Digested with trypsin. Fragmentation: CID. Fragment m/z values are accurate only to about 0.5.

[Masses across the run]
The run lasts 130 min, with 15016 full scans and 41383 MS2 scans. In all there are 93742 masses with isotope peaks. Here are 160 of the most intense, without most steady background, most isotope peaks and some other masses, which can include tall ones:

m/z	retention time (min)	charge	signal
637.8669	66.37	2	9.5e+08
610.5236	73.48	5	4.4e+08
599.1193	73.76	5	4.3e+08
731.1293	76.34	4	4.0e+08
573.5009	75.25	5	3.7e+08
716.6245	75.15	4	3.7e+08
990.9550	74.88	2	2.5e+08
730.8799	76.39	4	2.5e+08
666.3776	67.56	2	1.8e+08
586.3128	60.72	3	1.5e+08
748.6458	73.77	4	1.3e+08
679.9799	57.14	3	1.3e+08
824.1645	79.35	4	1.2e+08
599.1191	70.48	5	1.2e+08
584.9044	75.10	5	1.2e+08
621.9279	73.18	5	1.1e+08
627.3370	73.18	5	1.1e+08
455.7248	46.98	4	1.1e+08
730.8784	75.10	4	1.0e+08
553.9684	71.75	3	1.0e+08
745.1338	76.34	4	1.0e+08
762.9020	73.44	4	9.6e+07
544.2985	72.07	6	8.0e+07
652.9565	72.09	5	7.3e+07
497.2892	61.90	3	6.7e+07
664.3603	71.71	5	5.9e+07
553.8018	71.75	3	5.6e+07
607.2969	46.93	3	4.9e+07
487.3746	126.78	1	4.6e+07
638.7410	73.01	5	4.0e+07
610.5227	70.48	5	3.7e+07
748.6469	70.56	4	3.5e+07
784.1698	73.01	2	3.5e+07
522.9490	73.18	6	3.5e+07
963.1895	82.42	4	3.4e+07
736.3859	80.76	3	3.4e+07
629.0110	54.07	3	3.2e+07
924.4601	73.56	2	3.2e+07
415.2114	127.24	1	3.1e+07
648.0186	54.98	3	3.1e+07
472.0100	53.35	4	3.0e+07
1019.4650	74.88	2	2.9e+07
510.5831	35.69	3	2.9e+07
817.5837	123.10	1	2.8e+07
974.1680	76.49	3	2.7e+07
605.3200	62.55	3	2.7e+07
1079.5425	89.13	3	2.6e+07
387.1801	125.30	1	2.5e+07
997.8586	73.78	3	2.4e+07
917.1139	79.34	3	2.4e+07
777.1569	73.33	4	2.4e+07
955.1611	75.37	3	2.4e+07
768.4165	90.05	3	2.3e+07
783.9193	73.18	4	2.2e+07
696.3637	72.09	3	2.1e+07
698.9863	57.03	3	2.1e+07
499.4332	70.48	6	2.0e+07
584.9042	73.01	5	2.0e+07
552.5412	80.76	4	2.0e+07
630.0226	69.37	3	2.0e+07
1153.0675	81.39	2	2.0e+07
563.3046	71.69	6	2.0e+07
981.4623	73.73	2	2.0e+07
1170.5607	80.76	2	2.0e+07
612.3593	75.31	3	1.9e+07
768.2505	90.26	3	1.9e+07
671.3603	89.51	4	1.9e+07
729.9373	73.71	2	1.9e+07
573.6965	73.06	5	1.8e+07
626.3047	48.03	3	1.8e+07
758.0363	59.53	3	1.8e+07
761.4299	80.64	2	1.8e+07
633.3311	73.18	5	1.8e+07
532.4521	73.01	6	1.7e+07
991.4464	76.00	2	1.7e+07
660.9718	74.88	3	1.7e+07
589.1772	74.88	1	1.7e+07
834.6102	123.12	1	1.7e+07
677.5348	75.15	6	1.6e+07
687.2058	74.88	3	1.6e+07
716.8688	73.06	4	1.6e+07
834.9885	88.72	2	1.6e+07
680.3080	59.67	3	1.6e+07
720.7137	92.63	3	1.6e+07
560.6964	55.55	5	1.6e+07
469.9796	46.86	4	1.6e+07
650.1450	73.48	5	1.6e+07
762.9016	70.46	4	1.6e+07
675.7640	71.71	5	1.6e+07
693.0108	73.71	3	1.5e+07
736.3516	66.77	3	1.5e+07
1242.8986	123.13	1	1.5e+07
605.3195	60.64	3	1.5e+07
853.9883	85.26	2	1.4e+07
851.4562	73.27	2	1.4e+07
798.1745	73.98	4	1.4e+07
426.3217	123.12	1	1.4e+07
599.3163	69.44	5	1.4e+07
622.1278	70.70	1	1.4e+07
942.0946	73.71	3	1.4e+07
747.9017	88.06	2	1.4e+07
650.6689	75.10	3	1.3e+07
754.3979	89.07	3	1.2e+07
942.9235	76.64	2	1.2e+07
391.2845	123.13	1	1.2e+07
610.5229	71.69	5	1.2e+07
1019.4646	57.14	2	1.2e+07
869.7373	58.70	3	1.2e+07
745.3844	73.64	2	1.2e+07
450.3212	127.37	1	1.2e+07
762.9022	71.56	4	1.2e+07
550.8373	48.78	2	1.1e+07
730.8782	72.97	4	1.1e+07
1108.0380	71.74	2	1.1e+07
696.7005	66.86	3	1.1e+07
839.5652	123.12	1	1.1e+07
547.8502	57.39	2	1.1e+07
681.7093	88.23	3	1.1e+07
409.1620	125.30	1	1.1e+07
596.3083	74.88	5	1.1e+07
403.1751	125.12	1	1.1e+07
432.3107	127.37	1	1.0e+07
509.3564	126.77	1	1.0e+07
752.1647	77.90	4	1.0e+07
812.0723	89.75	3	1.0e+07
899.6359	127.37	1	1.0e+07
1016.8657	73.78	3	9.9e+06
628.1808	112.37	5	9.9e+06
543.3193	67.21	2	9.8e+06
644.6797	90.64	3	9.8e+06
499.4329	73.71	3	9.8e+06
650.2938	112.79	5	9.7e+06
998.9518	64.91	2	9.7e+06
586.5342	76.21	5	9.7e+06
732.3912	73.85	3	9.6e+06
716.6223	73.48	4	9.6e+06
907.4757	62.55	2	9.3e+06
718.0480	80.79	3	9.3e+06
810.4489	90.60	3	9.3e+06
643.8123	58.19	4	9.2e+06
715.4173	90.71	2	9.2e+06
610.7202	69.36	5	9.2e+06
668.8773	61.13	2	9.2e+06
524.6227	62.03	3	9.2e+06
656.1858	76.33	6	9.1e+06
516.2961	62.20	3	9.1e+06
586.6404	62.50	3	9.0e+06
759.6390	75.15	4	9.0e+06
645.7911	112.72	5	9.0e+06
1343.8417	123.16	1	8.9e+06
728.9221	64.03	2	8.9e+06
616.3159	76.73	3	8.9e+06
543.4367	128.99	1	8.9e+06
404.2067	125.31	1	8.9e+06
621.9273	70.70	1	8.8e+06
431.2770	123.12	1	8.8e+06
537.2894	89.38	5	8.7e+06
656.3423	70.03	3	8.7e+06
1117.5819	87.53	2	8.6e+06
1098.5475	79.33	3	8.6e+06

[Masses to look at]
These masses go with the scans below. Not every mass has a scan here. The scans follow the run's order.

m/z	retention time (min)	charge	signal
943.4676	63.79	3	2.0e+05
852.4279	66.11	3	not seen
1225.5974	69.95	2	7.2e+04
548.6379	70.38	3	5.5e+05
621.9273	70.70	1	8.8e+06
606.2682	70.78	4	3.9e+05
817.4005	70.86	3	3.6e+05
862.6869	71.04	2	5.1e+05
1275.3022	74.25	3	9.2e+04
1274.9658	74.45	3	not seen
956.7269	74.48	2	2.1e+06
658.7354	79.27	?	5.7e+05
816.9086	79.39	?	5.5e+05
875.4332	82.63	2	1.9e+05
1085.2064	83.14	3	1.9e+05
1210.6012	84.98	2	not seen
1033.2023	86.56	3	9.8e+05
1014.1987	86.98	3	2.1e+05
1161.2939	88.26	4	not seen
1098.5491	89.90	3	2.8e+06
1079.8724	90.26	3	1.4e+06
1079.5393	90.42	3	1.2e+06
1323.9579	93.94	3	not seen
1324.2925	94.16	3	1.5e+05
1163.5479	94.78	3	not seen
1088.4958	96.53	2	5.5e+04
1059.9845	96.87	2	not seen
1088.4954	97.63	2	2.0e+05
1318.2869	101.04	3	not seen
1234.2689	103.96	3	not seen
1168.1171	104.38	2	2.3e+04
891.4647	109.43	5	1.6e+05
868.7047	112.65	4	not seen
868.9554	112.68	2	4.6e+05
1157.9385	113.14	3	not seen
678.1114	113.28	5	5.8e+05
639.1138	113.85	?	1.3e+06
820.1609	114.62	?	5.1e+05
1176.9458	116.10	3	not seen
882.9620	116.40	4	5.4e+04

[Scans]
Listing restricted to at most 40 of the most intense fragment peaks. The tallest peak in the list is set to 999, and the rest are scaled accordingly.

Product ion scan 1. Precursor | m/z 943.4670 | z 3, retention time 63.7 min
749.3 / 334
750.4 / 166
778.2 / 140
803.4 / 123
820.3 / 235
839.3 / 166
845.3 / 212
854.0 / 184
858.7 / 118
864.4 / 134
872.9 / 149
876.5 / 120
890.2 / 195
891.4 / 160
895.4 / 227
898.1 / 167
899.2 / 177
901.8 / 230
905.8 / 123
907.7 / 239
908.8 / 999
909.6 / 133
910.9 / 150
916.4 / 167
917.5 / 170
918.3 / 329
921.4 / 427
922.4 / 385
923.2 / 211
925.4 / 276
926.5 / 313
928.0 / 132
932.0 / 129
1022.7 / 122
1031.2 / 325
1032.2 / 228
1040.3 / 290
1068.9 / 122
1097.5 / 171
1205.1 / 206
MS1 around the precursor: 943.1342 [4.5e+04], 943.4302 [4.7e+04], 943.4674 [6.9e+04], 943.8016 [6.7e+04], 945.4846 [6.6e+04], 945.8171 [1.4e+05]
Fragment assignments:
m/z 749.3: y8
m/z 820.3: y9
m/z 921.4: y10
m/z 917.5: b8
m/z 854.0: b16^2
m/z 1040.3: b20^2
m/z 1031.2: b20-H2O^2
m/z 803.4: b15^2 or y9-NH3
m/z 750.4: y8 iso1
Match: SRQDLFAVDTQTGSVTSLTAGGSAGSWK selected as M+1, 85%

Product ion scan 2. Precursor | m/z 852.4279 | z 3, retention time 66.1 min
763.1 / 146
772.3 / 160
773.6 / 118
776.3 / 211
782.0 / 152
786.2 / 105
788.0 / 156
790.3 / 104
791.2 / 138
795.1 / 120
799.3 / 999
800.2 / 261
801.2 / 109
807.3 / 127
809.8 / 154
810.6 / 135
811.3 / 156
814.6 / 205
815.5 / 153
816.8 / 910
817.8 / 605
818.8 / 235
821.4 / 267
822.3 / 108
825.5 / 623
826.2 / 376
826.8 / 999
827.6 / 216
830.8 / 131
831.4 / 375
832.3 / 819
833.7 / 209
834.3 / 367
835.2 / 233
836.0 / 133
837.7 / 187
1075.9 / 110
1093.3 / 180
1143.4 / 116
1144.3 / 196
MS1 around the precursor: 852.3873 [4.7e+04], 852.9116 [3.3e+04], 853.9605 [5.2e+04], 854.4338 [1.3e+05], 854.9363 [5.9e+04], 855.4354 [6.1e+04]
Fragment assignments: -
Match: none found

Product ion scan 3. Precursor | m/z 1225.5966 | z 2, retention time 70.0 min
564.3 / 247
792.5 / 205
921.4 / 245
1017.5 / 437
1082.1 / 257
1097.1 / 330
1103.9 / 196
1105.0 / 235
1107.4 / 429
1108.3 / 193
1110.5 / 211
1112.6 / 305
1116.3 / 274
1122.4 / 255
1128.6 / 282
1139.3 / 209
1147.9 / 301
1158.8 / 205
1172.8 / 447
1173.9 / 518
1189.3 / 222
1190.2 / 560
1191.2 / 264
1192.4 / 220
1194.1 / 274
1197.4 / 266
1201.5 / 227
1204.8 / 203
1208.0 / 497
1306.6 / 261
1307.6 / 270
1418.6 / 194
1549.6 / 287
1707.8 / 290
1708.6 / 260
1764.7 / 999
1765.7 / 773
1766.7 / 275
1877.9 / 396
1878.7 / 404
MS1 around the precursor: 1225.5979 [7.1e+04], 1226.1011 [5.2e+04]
Fragment assignments:
m/z 792.5: y7
m/z 921.4: y8
m/z 1107.4: y9
m/z 1306.6: y11
m/z 1549.6: y13
m/z 1707.8: y15
m/z 1764.7: y16
m/z 1877.9: y17
m/z 1112.6: y20^2
m/z 1197.4: b12-H2O
m/z 1108.3: y9 iso1
m/z 1307.6: y11 iso1
m/z 1708.6: y15 iso1
m/z 1765.7: y16 iso1
m/z 1878.7: y17 iso1
Match: LLC(+57.02)SVIGGTDQAQWED(+57.02)ITGTTK, 20%; LLC(+57.02)SVIGGTDQAQWEDITGTTK(+57.02), 10%
The peaks do not settle the modification site.

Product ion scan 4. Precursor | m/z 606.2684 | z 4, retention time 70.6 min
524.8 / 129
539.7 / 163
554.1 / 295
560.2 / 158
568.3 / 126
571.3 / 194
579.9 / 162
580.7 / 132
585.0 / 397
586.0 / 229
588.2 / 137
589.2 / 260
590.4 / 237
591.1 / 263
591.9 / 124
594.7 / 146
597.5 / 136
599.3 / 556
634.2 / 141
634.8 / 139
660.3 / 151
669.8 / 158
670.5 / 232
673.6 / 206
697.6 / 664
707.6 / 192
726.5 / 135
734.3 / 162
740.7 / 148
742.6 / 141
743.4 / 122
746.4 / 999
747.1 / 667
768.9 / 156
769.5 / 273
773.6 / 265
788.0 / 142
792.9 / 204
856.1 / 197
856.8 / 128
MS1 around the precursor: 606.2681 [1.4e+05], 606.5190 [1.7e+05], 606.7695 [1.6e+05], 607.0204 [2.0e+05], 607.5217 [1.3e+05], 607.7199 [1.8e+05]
Fragment assignments:
m/z 597.5: y4
m/z 726.5: y5
m/z 734.3: y12^2
m/z 697.6: y17^3
m/z 746.4: y18^3
Match: NAFAC(+57.02)FDEEASGFIHEDH(+57.02)LR, 40%; NAFAC(+57.02)FDEEASGFIHED(+57.02)HLR, 15%; NAFAC(+57.02)FDEEASGFIHE(+57.02)DHLR, 10%; NAFAC(+57.02)FDEEASGFIH(+57.02)EDHLR, 5%
The peaks do not settle the modification site.

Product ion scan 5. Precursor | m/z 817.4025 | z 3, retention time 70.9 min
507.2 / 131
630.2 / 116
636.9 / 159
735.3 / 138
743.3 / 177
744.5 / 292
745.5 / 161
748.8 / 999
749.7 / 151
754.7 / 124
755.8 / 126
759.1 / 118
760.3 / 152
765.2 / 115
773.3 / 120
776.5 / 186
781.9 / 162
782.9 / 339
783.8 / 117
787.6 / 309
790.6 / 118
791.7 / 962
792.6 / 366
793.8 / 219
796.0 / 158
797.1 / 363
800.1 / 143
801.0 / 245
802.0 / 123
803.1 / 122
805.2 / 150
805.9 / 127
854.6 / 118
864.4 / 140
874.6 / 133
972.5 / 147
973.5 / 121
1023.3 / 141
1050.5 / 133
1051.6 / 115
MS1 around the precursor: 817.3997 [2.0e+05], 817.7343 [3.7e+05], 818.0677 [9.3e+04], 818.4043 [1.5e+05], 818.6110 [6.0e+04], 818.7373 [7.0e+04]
Fragment assignments:
m/z 507.2: y5
m/z 735.3: y7
m/z 864.4: y8
m/z 1050.5: y9
m/z 797.1: y14^2
m/z 854.6: y16^2
m/z 630.2: b5
m/z 743.3: b6
m/z 636.9: b12^2
m/z 793.8: b14^2
m/z 972.5: b17^2
Match: (+57.02)-LLC(+57.02)SVIGGTDQAQWEDITGTTK, 35%

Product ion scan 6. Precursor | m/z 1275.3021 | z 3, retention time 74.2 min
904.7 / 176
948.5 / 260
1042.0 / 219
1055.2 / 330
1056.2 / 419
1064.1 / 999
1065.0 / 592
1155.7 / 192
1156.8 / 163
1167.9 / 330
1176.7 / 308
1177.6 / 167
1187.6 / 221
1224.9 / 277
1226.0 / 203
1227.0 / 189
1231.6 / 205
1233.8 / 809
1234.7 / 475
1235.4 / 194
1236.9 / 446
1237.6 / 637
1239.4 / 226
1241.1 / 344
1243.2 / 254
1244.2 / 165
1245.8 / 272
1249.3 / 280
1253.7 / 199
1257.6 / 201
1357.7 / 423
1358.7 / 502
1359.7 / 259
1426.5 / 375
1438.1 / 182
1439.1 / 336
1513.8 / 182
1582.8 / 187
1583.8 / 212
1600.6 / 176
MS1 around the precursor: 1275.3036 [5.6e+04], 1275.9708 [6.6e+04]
Fragment assignments:
m/z 948.5: y8
m/z 1357.7: y12
m/z 1042.0: y19^2
m/z 1155.7: y21^2
m/z 1056.2: y29^3
m/z 1236.9: y34^3
m/z 1513.8: b14
m/z 1233.8: b23^2
m/z 1438.1: b27^2
m/z 1253.7: y23-H2O^2
Match: DFPIANGDRQ(+0.98)SPVDIDTATAQHDPALQPLLISYDK selected as M+1, 40%; DFPIANGDRQSPVDIDTATAQ(+0.98)HDPALQPLLISYDK selected as M+1, 15%

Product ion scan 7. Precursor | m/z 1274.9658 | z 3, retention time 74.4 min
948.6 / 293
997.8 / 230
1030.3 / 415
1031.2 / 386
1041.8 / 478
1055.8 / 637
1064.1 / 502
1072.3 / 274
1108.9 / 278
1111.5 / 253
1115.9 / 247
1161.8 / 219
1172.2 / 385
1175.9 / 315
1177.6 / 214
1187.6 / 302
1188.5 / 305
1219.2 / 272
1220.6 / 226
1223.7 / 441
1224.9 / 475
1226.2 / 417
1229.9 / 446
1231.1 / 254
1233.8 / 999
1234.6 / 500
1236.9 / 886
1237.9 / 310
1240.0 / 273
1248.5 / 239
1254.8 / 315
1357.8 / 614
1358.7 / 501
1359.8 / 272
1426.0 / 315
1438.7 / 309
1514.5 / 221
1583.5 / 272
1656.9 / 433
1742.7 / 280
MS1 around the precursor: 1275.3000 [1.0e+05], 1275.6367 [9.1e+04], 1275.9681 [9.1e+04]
Fragment assignments: -
Match: unassigned

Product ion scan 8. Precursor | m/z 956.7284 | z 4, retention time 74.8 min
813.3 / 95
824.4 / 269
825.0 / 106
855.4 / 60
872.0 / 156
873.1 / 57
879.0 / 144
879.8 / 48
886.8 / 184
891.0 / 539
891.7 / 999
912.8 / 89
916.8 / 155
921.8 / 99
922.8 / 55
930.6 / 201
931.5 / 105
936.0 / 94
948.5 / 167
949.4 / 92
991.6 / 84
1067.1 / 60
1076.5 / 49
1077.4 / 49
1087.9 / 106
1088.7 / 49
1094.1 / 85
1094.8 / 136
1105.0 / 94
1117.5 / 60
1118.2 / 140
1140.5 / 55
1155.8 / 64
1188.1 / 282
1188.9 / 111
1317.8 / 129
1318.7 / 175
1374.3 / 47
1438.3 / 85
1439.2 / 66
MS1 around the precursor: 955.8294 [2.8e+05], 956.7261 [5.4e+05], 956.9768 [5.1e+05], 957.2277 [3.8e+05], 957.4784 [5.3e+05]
Fragment assignments:
m/z 948.5: y8
m/z 1076.5: y9
m/z 1155.8: y21^2
m/z 1094.1: y30^3
m/z 921.8: b17^2
m/z 1317.8: b25^2
m/z 879.0: b25^3
m/z 1374.3: b26^2
m/z 916.8: b26^3
m/z 1438.3: b27^2
m/z 1067.1: b30^3
m/z 930.6: y8-H2O
m/z 813.3: b8-H2O
m/z 1188.1: b33^3 or y33^3
m/z 931.5: y8-H2O iso1
m/z 949.4: y8 iso1
Match: DFPIAN(+0.98)GDRQSPVDIDTATAQHDPALQPLLISYDK selected as M+1, 35%

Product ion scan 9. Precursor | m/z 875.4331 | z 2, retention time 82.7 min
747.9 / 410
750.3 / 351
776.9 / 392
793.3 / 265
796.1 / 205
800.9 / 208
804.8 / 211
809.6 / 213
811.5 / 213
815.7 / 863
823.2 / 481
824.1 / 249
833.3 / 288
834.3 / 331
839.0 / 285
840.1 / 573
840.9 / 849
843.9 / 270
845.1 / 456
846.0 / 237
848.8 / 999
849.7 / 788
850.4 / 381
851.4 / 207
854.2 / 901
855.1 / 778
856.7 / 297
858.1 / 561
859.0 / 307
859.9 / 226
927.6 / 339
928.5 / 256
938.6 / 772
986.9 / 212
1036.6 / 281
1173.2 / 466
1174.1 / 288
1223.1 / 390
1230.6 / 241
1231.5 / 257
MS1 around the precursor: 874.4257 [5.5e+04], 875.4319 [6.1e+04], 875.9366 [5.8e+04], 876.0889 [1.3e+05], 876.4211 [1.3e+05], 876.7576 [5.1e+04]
Fragment assignments:
m/z 1230.6: y10
m/z 927.6: b8
m/z 928.5: b8 iso1
Match: GYVSLEDYTSFLIDK, 60%

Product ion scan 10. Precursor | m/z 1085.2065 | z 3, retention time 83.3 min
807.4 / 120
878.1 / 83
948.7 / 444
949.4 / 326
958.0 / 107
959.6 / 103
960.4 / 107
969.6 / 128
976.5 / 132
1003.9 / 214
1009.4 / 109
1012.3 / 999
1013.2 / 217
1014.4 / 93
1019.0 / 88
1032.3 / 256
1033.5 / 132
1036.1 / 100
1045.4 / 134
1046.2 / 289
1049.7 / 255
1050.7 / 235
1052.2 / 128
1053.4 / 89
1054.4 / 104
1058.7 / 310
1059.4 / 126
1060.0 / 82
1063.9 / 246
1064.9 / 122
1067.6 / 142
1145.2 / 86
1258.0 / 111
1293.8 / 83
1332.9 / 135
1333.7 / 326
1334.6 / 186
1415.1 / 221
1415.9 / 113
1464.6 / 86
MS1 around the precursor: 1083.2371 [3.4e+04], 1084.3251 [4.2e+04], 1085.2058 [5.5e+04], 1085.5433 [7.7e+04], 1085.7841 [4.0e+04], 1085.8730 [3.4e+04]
Fragment assignments:
m/z 807.4: y8
m/z 1415.1: y25^2
m/z 1464.6: y26^2
m/z 949.4: b15-H2O^2
m/z 1293.8: b23-H2O^2
Match: LLVVYPWTQRYFDSFGDLSSASAIM(+15.99)GNAK selected as M+1, 65%; LLVVYPWTQ(+0.98)RYFDSFGDLSSASAIM(+15.99)GNAK, 15%
Deamidation and a 13C precursor both add about 1 Da.

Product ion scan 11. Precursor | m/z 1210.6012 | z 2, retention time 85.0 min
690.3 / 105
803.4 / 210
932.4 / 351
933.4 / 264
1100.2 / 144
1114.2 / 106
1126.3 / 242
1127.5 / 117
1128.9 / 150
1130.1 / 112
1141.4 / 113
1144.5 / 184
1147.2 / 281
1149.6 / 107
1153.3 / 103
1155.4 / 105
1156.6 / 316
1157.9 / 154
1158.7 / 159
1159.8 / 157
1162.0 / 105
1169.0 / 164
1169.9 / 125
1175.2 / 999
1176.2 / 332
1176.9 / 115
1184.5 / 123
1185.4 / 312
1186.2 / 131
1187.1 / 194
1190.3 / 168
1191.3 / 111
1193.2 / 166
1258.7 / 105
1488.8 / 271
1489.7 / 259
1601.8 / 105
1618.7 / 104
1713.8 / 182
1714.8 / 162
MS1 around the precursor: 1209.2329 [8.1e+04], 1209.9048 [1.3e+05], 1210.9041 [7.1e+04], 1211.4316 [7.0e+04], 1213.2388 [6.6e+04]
Fragment assignments:
m/z 933.4: y9
m/z 1488.8: y14
m/z 690.3: b5
m/z 803.4: b6
m/z 932.4: b7
m/z 1144.5: b9
m/z 1713.8: y16-NH3 or b14
m/z 1489.7: y14 iso1
Match: (+57.02)-FRTIDIEPDIETLLSQQSGNS, 35%

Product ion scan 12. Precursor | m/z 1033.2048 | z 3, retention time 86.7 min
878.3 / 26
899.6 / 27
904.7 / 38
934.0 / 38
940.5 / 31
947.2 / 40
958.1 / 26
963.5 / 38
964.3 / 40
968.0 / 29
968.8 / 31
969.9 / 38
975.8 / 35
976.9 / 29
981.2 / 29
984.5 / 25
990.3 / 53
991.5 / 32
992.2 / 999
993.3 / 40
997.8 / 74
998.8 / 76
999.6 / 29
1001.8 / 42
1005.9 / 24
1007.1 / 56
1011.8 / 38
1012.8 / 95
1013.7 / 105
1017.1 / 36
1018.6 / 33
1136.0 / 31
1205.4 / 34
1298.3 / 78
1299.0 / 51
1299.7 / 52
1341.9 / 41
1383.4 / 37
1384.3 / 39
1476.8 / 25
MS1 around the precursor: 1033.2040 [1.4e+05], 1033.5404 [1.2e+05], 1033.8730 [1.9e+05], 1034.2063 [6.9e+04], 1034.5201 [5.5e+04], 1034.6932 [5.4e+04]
Fragment assignments:
m/z 963.5: y8
m/z 1018.6: b19^2
m/z 1383.4: b26^2
Match: (+57.02)-AVKEGELQLDPAVPELFAAVNASC(+57.02)VVWK, 25%

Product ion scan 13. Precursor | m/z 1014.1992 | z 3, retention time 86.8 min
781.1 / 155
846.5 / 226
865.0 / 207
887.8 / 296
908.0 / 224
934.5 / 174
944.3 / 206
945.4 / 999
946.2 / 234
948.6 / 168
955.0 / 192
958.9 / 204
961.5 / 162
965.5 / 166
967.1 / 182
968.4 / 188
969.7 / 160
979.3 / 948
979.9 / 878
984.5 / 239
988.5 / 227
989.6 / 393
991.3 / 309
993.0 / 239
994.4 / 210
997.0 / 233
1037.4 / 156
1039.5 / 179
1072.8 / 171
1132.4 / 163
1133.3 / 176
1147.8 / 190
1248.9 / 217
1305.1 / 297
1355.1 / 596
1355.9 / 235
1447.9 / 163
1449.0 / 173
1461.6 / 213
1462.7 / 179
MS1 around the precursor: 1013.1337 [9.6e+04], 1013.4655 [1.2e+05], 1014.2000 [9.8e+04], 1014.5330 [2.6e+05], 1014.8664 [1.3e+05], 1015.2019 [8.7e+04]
Fragment assignments:
m/z 979.3: y18^2
m/z 1037.4: y19^2
m/z 968.4: b9
m/z 1039.5: b20^2
m/z 1132.4: b22^2
m/z 1305.1: b25^2
m/z 1355.1: b26^2
m/z 945.4: b18-H2O^2 or y8-H2O
m/z 1447.9: b27^2 or b14
Match: AVKEGELQLDPAVPELFAAVNASC(+57.02)VVWK, 90%

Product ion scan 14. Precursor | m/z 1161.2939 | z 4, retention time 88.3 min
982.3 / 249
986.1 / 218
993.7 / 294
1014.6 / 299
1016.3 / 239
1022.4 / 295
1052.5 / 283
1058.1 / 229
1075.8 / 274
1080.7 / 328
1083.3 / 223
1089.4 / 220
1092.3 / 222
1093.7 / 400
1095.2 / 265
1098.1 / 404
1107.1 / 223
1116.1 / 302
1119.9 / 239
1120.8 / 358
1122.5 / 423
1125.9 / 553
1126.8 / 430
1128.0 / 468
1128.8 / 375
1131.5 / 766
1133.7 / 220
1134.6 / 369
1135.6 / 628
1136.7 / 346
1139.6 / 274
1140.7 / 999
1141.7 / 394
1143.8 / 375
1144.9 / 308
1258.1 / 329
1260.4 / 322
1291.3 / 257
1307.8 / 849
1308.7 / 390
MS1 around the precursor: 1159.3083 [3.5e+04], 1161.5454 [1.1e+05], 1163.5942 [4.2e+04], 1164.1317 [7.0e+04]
Fragment assignments: -
Match: no reliable match

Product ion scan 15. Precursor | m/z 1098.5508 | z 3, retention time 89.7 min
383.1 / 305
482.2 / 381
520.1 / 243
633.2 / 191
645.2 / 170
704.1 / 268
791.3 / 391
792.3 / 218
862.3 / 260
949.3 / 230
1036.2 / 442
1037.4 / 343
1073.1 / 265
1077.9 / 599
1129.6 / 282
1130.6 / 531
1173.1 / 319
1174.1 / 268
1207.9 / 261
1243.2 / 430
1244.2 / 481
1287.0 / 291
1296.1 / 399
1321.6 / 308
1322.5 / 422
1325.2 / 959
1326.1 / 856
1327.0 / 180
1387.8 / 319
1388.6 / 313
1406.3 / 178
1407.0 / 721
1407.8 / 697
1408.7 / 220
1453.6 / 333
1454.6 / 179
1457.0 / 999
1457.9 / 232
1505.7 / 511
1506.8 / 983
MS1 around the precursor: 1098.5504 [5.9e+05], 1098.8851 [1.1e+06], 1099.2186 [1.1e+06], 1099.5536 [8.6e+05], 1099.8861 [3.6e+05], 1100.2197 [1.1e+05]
Fragment assignments:
m/z 520.1: y5
m/z 633.2: y6
m/z 704.1: y7
m/z 791.3: y8
m/z 862.3: y9
m/z 949.3: y10
m/z 1036.2: y11
m/z 1321.6: y14
m/z 1325.2: y24^2
m/z 1407.0: y25^2
m/z 1505.7: y27^2
m/z 383.1: b3
m/z 482.2: b4
m/z 645.2: b5
m/z 1073.1: b17^2
m/z 1173.1: b19^2
m/z 1296.1: b22^2
m/z 1387.8: b24^2
m/z 1453.6: b25^2
m/z 1243.2: b21-H2O^2
m/z 1129.6: b18^2 or a9
m/z 1207.9: b20-H2O^2 or b20-NH3^2
m/z 1287.0: b22-NH3^2 or b22-H2O^2
m/z 792.3: y8 iso1
Match: (+57.02)-LLVVYPWTQRYFDSFGDLSSASAIMGNAK, 65%

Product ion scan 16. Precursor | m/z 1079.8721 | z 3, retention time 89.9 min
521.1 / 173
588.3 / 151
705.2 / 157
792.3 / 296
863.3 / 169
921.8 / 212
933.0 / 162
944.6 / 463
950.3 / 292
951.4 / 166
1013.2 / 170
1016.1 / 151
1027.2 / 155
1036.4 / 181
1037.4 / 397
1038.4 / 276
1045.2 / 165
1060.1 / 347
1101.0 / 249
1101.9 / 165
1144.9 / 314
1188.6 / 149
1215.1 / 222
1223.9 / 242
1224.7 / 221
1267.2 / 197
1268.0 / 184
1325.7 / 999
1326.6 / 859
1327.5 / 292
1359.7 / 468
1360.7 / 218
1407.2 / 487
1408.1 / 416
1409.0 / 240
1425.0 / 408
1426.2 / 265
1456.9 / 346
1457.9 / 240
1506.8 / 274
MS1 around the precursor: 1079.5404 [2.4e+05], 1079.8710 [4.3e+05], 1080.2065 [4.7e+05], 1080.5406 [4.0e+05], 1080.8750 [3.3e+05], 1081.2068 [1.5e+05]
Fragment assignments:
m/z 521.1: y5
m/z 705.2: y7
m/z 792.3: y8
m/z 863.3: y9
m/z 950.3: y10
m/z 1037.4: y11
m/z 1325.7: y24^2
m/z 1407.2: y25^2
m/z 1456.9: y26^2
m/z 588.3: b5
m/z 1101.0: b18^2
m/z 1144.9: b19^2
m/z 1223.9: b21^2
m/z 1267.2: b22^2
m/z 1425.0: b25^2
m/z 951.4: y10 iso1
m/z 1038.4: y11 iso1
Match: LLVVYPWTQRYFDSFGDLSSASAIMGN(+0.98)AK, 35%

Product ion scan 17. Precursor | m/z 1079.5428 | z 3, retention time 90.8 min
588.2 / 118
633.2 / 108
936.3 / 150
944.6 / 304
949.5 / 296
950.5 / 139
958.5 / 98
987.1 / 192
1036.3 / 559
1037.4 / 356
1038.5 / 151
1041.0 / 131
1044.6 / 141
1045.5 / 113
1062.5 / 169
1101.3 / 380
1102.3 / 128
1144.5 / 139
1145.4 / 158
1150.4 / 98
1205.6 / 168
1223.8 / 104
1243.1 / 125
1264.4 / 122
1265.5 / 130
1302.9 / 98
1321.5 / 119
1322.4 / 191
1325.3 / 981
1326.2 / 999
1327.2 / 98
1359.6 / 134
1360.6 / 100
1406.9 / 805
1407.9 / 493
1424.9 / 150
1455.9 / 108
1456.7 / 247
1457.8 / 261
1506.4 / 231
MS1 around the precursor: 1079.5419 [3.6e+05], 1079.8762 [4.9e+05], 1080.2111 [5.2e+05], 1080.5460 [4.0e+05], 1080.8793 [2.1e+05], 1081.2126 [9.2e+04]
Fragment assignments:
m/z 633.2: y6
m/z 949.5: y10
m/z 1036.3: y11
m/z 1264.4: y13
m/z 1321.5: y14
m/z 1325.3: y24^2
m/z 1406.9: y25^2
m/z 588.2: b5
m/z 958.5: b15^2
m/z 987.1: b16^2
m/z 1044.6: b17^2
m/z 1101.3: b18^2
m/z 1144.5: b19^2
m/z 1223.8: b21^2
m/z 1302.9: b23^2
m/z 1359.6: b24^2
m/z 1424.9: b25^2
m/z 944.6: a8
m/z 950.5: y10 iso1
m/z 1037.4: y11 iso1
Match: LLVVYPWTQRYFDSFGDLSSASAIMGNAK, 90%

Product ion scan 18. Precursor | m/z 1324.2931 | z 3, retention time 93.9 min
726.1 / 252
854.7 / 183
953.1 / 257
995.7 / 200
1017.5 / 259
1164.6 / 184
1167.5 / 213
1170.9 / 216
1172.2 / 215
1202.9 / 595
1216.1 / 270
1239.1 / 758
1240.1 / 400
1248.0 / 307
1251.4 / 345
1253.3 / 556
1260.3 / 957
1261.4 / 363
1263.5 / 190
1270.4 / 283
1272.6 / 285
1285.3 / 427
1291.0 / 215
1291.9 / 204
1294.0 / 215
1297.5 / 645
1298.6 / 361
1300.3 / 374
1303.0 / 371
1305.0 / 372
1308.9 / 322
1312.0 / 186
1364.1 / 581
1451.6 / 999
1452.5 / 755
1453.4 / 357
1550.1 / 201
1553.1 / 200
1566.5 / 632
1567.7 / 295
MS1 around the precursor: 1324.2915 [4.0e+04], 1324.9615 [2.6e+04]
Fragment assignments:
m/z 1297.5: y11
m/z 1451.6: y13
m/z 1566.5: y14
m/z 953.1: y18^2
m/z 1017.5: y19^2
m/z 1167.5: b22^2
m/z 1202.9: b23^2
m/z 1260.3: b24^2
m/z 1308.9: b25^2
m/z 1298.6: y11 iso1
m/z 1452.5: y13 iso1
Match: QVDSSGAIDTQQHEEVIVEGPLADPGDLEADIESFMK selected as M+1, 55%

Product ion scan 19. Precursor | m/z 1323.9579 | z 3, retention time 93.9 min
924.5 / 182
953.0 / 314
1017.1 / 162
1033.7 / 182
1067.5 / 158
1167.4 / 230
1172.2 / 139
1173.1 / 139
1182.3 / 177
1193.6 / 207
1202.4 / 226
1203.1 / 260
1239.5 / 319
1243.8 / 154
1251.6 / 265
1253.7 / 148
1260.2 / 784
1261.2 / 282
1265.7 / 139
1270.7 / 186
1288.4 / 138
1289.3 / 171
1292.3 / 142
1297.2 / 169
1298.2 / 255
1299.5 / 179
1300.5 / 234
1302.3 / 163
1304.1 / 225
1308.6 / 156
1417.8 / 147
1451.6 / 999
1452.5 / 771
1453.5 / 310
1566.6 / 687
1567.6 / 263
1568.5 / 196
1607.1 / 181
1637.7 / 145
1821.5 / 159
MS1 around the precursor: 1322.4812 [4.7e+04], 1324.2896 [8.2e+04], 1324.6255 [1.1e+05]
Fragment assignments:
m/z 1182.3: y10
m/z 1451.6: y13
m/z 1566.6: y14
m/z 1637.7: y15
m/z 924.5: y17^2
m/z 953.0: y18^2
m/z 1067.5: y20^2
m/z 1173.1: y22^2
m/z 1302.3: y24^2
m/z 1607.1: y29^2
m/z 1033.7: b19^2
m/z 1167.4: b22^2
m/z 1260.2: b24^2
m/z 1308.6: b25^2
m/z 1193.6: b23-H2O^2
m/z 1202.4: b23^2 or a12
m/z 1452.5: y13 iso1
m/z 1567.6: y14 iso1
Match: QVDSSGAIDTQQHEEVIVEGPLADPGDLEADIESFMK, 90%

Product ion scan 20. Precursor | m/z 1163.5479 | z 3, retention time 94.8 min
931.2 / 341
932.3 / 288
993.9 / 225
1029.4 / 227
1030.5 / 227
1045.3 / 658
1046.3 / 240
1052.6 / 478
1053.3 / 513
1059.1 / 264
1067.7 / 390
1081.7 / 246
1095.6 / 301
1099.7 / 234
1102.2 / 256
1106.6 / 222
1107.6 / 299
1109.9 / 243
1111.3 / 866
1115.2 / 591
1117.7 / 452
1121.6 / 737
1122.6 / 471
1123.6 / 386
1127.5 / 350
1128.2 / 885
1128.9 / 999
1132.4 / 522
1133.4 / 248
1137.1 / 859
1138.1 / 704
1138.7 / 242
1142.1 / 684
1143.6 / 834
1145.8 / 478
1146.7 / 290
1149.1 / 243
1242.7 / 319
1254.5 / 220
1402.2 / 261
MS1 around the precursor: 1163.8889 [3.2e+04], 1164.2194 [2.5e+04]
Fragment assignments:
m/z 1045.3: y9
m/z 1029.4: b10
m/z 1059.1: b19^2
m/z 931.2: y8 or y17^2
m/z 1046.3: y9 iso1
Match: TAVPADNSC(+57.02)LFTSVYYVVEGGVLNPAC(+57.02)APEMR selected as M+1, 15%; TAVPADNSC(+57.02)LFTSVYYVVEGGVLN(+0.98)PAC(+57.02)APEMR, 15%
Deamidation and a 13C precursor both add about 1 Da.

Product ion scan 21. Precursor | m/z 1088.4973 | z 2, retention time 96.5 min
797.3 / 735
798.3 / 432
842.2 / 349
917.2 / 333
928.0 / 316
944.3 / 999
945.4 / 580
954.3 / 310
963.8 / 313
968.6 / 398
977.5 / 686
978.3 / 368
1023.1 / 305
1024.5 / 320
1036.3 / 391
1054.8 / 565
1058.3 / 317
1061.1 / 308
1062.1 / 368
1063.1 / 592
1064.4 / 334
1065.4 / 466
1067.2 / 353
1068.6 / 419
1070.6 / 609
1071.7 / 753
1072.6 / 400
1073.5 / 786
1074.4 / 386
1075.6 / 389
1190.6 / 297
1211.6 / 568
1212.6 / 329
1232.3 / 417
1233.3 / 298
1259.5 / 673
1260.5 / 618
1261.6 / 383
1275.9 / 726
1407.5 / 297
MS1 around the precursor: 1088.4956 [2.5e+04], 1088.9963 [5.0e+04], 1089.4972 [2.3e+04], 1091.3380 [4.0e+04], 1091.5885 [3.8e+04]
Fragment assignments:
m/z 797.3: y7
m/z 944.3: y8
m/z 1073.5: y9
m/z 1259.5: y10
m/z 917.2: b7
m/z 1232.3: b9
m/z 798.3: y7 iso1
m/z 945.4: y8 iso1
m/z 1074.4: y9 iso1
m/z 1233.3: b9 iso1
m/z 1260.5: y10 iso1
Match: YFDDQTFWEFPH(+57.02)LAVGF, 35%

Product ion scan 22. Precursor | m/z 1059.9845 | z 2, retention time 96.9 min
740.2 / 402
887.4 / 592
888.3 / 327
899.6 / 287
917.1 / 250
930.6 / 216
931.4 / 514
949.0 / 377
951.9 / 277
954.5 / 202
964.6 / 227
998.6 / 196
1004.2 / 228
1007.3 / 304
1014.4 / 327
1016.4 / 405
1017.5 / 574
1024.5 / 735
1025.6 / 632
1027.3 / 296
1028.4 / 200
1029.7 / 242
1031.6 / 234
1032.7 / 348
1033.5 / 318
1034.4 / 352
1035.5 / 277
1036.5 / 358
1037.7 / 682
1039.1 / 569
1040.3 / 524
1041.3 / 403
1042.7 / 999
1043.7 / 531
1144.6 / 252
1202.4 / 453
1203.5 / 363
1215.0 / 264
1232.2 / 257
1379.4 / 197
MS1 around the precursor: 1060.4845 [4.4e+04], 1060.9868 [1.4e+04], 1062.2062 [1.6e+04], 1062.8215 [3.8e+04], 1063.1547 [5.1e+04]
Fragment assignments:
m/z 740.2: y7
m/z 887.4: y8
m/z 1016.4: y9
m/z 1202.4: y10
m/z 917.1: b7
m/z 1232.2: b9
m/z 1379.4: b10
m/z 949.0: b15^2
m/z 888.3: y8 iso1
m/z 1203.5: y10 iso1
Match: YFDDQTFWEFPHLAVGF, 90%

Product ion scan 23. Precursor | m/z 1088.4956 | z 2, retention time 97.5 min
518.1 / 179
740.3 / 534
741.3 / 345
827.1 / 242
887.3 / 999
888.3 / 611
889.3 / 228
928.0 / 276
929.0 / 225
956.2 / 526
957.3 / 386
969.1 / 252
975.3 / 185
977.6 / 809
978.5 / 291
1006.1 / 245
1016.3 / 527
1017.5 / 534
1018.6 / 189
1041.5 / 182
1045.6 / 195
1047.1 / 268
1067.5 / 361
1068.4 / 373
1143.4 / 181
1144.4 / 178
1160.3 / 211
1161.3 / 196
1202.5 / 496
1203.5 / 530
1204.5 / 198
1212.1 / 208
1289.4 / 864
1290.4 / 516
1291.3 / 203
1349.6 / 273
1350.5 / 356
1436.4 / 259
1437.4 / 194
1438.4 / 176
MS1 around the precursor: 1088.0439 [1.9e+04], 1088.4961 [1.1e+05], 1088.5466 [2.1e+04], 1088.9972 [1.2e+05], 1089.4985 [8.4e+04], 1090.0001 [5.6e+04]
Against scan 22, the neutral mass is about 57.02 Da heavier. Shared peaks include scan 22's y7, y8, y9 and y10. Moved by the same mass: that scan's b9 to 1289.4, b10 to 1436.4.
Fragment assignments:
m/z 740.3: y7
m/z 887.3: y8
m/z 1016.3: y9
m/z 1202.5: y10
m/z 1349.6: y11
m/z 827.1: b6
m/z 1160.3: b8
m/z 1289.4: b9
m/z 1436.4: b10
m/z 928.0: b14^2
m/z 1006.1: b16^2
m/z 956.2: b7-H2O
m/z 888.3: y8 iso1
m/z 957.3: b7-H2O iso1
m/z 1290.4: b9 iso1
m/z 1437.4: b10 iso1
Match: (+57.02)-YFDDQTFWEFPHLAVGF, 70%

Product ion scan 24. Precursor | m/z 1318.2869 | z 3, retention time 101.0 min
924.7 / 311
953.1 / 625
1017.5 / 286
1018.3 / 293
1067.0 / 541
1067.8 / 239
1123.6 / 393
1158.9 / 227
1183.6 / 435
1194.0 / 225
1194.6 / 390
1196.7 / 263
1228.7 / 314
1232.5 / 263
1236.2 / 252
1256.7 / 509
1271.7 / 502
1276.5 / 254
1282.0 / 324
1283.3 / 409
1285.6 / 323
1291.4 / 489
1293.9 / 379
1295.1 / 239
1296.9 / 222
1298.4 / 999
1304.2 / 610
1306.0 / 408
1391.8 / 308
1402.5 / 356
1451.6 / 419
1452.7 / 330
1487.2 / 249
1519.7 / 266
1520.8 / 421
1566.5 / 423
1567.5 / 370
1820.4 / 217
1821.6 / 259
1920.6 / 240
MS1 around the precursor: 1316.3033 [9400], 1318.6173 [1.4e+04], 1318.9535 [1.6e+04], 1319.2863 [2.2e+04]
Against scan 19, the neutral mass is about 17.01 Da lighter. Recurring here: that scan's y13, y14, y18^2 and y20^2. Shifted by that mass, divided by the ion's charge: scan 19's b22^2 to 1158.9.
Fragment assignments:
m/z 1451.6: y13
m/z 1566.5: y14
m/z 953.1: y18^2
m/z 1017.5: y19^2
m/z 1067.0: y20^2
m/z 1123.6: y21^2
m/z 1158.9: b22^2
m/z 1194.0: b23^2
m/z 1452.7: y13 iso1
m/z 1567.5: y14 iso1
Match: (-17.03)-QVDSSGAIDTQQHEEVIVEGPLADPGDLEADIESFMK, 60%

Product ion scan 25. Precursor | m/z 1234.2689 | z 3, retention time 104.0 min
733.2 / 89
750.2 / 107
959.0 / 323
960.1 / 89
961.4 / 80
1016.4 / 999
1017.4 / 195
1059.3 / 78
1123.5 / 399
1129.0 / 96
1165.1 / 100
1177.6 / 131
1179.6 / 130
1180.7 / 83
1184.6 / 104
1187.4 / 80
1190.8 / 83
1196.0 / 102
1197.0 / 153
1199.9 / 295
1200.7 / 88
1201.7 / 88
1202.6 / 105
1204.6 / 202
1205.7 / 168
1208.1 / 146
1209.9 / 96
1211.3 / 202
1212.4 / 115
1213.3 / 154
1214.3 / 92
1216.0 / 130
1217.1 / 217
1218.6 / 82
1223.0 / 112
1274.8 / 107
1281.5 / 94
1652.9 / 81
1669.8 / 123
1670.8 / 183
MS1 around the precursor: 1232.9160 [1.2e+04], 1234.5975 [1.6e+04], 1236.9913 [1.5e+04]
Fragment assignments:
m/z 733.2: y6
m/z 961.4: y8
m/z 1204.6: y11
m/z 959.0: y17^2
m/z 1016.4: y18^2
m/z 1123.5: y20^2
m/z 1669.8: b15
m/z 1184.6: b21^2
m/z 1652.9: b15-NH3
m/z 1201.7: a11
m/z 1205.7: y11 iso1
Match: TLPYLVSNVIELLDVDPNDQEEDGAN(+0.98)IDLDSQR, 50%; TLPYLVSNVIELLDVDPNDQEEDGANIDLDSQ(+0.98)R, 5%
The peaks do not settle the modification site.

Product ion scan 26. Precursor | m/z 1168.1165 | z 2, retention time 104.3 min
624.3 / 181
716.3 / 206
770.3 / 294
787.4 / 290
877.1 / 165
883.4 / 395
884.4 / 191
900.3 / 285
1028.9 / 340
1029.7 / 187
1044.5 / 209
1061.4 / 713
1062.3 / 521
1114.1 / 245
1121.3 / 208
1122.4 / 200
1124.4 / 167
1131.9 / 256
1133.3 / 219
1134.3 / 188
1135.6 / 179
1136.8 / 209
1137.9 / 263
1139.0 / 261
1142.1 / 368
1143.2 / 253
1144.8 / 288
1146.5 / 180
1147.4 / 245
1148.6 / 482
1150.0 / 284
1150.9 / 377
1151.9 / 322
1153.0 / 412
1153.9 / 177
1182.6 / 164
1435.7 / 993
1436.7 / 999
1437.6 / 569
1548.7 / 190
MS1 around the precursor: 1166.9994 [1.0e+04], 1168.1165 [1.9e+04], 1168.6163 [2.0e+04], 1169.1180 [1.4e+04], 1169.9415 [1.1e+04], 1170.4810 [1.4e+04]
Fragment assignments:
m/z 624.3: y6
m/z 1044.5: y10
m/z 1435.7: y13
m/z 1548.7: y14
m/z 716.3: b6
m/z 787.4: b7
m/z 900.3: b8
m/z 770.3: b7-NH3
m/z 883.4: b8-NH3
m/z 884.4: b8-NH3 iso1
m/z 1436.7: y13 iso1
Match: (+57.02)-NGFLNLALPFFGFSEPLAAPR, 30%

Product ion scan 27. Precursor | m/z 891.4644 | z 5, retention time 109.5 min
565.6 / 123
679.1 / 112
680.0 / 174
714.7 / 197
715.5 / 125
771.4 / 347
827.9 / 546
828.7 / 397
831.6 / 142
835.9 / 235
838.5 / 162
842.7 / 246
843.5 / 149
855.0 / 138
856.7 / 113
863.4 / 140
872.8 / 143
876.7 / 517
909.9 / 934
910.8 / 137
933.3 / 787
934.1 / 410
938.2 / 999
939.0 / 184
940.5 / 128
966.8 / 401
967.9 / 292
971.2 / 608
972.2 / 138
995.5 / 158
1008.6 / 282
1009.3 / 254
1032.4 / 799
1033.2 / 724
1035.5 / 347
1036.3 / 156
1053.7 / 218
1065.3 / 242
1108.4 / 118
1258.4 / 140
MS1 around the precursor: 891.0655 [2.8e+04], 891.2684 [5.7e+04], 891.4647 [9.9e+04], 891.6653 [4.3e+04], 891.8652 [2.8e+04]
Fragment assignments:
m/z 838.5: y21^3
m/z 876.7: y22^3
m/z 909.9: y23^3
m/z 933.3: y24^3
m/z 971.2: y25^3
m/z 1032.4: y27^3
m/z 1258.4: b11
m/z 940.5: y8-NH3
m/z 1108.4: b20^2 or y29^3
Match: ELAC(+57.02)DDPEAEQVALLAVDYLNNHLLQGFKQVLNQIDKVK selected as M+2, 35%; ELAC(+57.02)DDPEAEQVALLAVDYLNNHLLQGFKQVLN(+0.98)QIDKVK selected as M+1, 5%; ELAC(+57.02)DDPEAEQVALLAVDYLNN(+0.98)HLLQGFKQVLNQIDKVK selected as M+1, 5%; ELAC(+57.02)DDPEAEQVALLAVDYLN(+0.98)NHLLQGFKQVLNQIDKVK selected as M+1, 5%
Deamidation and a 13C precursor both add about 1 Da.

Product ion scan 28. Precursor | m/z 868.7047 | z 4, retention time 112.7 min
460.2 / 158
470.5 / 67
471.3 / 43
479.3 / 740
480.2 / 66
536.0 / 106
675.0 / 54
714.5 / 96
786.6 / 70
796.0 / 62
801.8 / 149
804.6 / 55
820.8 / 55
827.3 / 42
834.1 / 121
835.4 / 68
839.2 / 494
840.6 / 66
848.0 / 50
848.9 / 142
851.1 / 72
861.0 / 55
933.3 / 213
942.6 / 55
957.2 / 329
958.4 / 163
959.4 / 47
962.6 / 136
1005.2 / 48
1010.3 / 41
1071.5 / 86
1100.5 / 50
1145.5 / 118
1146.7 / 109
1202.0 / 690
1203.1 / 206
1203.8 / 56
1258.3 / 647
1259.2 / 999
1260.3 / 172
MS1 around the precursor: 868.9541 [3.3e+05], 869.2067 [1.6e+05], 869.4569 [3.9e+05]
Fragment assignments:
m/z 460.2: y4
m/z 957.2: y9
m/z 479.3: y9^2
m/z 536.0: y10^2
m/z 851.1: y15^2
m/z 786.6: b13^2
m/z 1071.5: b18^2
m/z 1145.5: b19^2
m/z 1202.0: b20^2
m/z 801.8: b20^3
m/z 1258.3: b21^2
m/z 839.2: b21^3
m/z 933.3: b24^3
m/z 840.6: b7-NH3
m/z 714.5: a6
m/z 958.4: y9 iso1
Match: IETELRDIC(+57.02)NDVLSLLEKFLIPNASQPESK, 90%

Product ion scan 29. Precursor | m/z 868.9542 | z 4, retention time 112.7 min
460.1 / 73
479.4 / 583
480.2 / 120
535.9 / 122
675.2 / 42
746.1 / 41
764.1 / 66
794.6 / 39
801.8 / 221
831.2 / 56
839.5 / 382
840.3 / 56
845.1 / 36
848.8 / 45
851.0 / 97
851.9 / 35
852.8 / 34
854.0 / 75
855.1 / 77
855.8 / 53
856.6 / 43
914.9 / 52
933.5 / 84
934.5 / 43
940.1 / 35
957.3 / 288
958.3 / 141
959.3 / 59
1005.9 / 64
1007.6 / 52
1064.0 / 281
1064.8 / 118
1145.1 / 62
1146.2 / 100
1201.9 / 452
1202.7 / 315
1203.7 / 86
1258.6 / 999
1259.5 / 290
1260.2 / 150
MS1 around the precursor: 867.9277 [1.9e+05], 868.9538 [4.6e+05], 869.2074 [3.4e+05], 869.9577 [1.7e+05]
Compared with scan 28, the neutral mass is about 1.00 Da heavier. Shared peaks include scan 28's b20^3, b21^2, b24^3, y4, y9, y9^2, y10^2 and y15^2.
Fragment assignments:
m/z 460.1: y4
m/z 675.2: y6
m/z 957.3: y9
m/z 479.4: y9^2
m/z 535.9: y10^2
m/z 794.6: y14^2
m/z 851.0: y15^2
m/z 1007.6: y18^2
m/z 1201.9: b20^2
m/z 801.8: b20^3
m/z 1258.6: b21^2
m/z 933.5: b24^3
m/z 839.5: b7-H2O or b21^3
m/z 958.3: y9 iso1
Match: IETELRDIC(+57.02)N(+0.98)DVLSLLEKFLIPNASQPESK, 50%; IETELRDIC(+57.02)NDVLSLLEKFLIPNASQPESK selected as M+1, 15%; IETELR(+0.98)DIC(+57.02)NDVLSLLEKFLIPNASQPESK, 10%

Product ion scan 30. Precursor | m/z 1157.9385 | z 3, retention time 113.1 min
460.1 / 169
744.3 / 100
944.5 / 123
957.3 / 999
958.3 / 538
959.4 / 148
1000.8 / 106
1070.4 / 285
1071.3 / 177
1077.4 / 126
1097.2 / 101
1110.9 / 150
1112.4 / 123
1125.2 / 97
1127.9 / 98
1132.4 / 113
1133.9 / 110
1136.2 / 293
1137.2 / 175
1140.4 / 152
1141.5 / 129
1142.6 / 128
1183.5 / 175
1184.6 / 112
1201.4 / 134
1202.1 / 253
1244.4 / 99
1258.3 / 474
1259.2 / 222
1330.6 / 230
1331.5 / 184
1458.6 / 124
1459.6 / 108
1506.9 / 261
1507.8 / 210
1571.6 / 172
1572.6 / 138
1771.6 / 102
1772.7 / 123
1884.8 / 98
Same neutral mass as scan 28, in a different charge state and at about the same time. The peaks in common include scan 28's b21^2, y4 and y9.
Fragment assignments:
m/z 460.1: y4
m/z 957.3: y9
m/z 1070.4: y10
m/z 1183.5: y11
m/z 1330.6: y12
m/z 1000.8: y26^3
m/z 1077.4: y28^3
m/z 1244.4: b10
m/z 1571.6: b13
m/z 1771.6: b15
m/z 1884.8: b16
m/z 1201.4: b20^2
m/z 1258.3: b21^2
m/z 1506.9: b26^2
m/z 1112.4: b9-H2O
m/z 1136.2: b19-H2O^2
m/z 1458.6: b12 or y13
m/z 958.3: y9 iso1
m/z 1071.3: y10 iso1
m/z 1184.6: y11 iso1
m/z 1331.5: y12 iso1
m/z 1572.6: b13 iso1
m/z 1772.7: b15 iso1
Match: IETELRDIC(+57.02)NDVLSLLEKFLIPNASQPESK, 90%

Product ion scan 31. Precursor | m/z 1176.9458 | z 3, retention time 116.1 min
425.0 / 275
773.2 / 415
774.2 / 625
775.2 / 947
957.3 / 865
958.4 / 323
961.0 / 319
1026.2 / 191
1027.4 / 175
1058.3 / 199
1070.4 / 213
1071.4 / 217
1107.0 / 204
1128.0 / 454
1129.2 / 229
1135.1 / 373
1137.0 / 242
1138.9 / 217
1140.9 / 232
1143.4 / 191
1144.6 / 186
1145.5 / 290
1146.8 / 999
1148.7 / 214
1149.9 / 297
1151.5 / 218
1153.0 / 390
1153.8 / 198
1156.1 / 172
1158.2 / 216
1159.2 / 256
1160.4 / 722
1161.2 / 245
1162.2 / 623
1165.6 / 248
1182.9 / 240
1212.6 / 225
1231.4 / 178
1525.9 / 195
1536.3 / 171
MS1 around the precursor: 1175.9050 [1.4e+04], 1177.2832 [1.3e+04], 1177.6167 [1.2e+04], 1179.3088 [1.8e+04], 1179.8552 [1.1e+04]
Fragment assignments: -
Match: unknown

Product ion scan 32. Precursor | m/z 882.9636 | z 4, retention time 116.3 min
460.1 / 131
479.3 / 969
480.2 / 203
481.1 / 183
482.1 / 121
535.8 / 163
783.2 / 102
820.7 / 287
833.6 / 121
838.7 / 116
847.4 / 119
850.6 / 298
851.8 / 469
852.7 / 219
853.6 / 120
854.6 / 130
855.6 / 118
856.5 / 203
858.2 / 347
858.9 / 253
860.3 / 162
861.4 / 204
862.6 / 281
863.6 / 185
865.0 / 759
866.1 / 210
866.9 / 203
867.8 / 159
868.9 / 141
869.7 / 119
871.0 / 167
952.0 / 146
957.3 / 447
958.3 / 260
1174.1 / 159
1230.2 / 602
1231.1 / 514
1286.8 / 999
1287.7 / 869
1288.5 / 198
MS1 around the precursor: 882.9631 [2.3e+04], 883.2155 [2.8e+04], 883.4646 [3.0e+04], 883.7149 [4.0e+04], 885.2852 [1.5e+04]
Fragment assignments: -
Match: no confident match

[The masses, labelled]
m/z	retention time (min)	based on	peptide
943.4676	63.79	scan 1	SRQDLFAVDTQTGSVTSLTAGGSAGSWK selected as M+1
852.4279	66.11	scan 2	unknown
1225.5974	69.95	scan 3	LLC(+57.02)SVIGGTDQAQWED(+57.02)ITGTTK (only a guess)
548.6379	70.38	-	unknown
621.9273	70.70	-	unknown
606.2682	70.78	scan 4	NAFAC(+57.02)FDEEASGFIHEDH(+57.02)LR (only a guess)
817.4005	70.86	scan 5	(+57.02)-LLC(+57.02)SVIGGTDQAQWEDITGTTK (only a guess)
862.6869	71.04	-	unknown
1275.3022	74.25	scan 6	DFPIANGDRQ(+0.98)SPVDIDTATAQHDPALQPLLISYDK selected as M+1 (only a guess)
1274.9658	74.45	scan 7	unknown
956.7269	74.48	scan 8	DFPIAN(+0.98)GDRQSPVDIDTATAQHDPALQPLLISYDK selected as M+1 (only a guess)
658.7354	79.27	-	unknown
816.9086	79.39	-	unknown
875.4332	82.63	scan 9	GYVSLEDYTSFLIDK (uncertain)
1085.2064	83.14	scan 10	LLVVYPWTQRYFDSFGDLSSASAIM(+15.99)GNAK selected as M+1 (uncertain)
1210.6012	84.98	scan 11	(+57.02)-FRTIDIEPDIETLLSQQSGNS (only a guess)
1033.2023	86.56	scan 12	(+57.02)-AVKEGELQLDPAVPELFAAVNASC(+57.02)VVWK (only a guess)
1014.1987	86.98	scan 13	AVKEGELQLDPAVPELFAAVNASC(+57.02)VVWK
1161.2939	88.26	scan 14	unknown
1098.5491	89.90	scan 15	(+57.02)-LLVVYPWTQRYFDSFGDLSSASAIMGNAK (uncertain)
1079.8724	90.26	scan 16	LLVVYPWTQRYFDSFGDLSSASAIMGN(+0.98)AK (only a guess)
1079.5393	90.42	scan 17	LLVVYPWTQRYFDSFGDLSSASAIMGNAK
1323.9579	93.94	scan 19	QVDSSGAIDTQQHEEVIVEGPLADPGDLEADIESFMK
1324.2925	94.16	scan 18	QVDSSGAIDTQQHEEVIVEGPLADPGDLEADIESFMK selected as M+1 (uncertain)
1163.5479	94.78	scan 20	TAVPADNSC(+57.02)LFTSVYYVVEGGVLNPAC(+57.02)APEMR selected as M+1 (only a guess)
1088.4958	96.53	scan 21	YFDDQTFWEFPH(+57.02)LAVGF (only a guess)
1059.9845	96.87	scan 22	YFDDQTFWEFPHLAVGF
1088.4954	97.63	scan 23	(+57.02)-YFDDQTFWEFPHLAVGF (uncertain)
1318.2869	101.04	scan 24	(-17.03)-QVDSSGAIDTQQHEEVIVEGPLADPGDLEADIESFMK (uncertain)
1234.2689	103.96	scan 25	TLPYLVSNVIELLDVDPNDQEEDGAN(+0.98)IDLDSQR (only a guess)
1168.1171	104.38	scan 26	(+57.02)-NGFLNLALPFFGFSEPLAAPR (only a guess)
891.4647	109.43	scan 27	ELAC(+57.02)DDPEAEQVALLAVDYLNNHLLQGFKQVLNQIDKVK selected as M+2 (only a guess)
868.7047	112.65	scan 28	IETELRDIC(+57.02)NDVLSLLEKFLIPNASQPESK
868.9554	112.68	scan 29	IETELRDIC(+57.02)N(+0.98)DVLSLLEKFLIPNASQPESK (uncertain)
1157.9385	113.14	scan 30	IETELRDIC(+57.02)NDVLSLLEKFLIPNASQPESK
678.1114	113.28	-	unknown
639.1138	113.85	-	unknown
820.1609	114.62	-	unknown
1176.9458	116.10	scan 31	unknown
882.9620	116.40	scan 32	unknown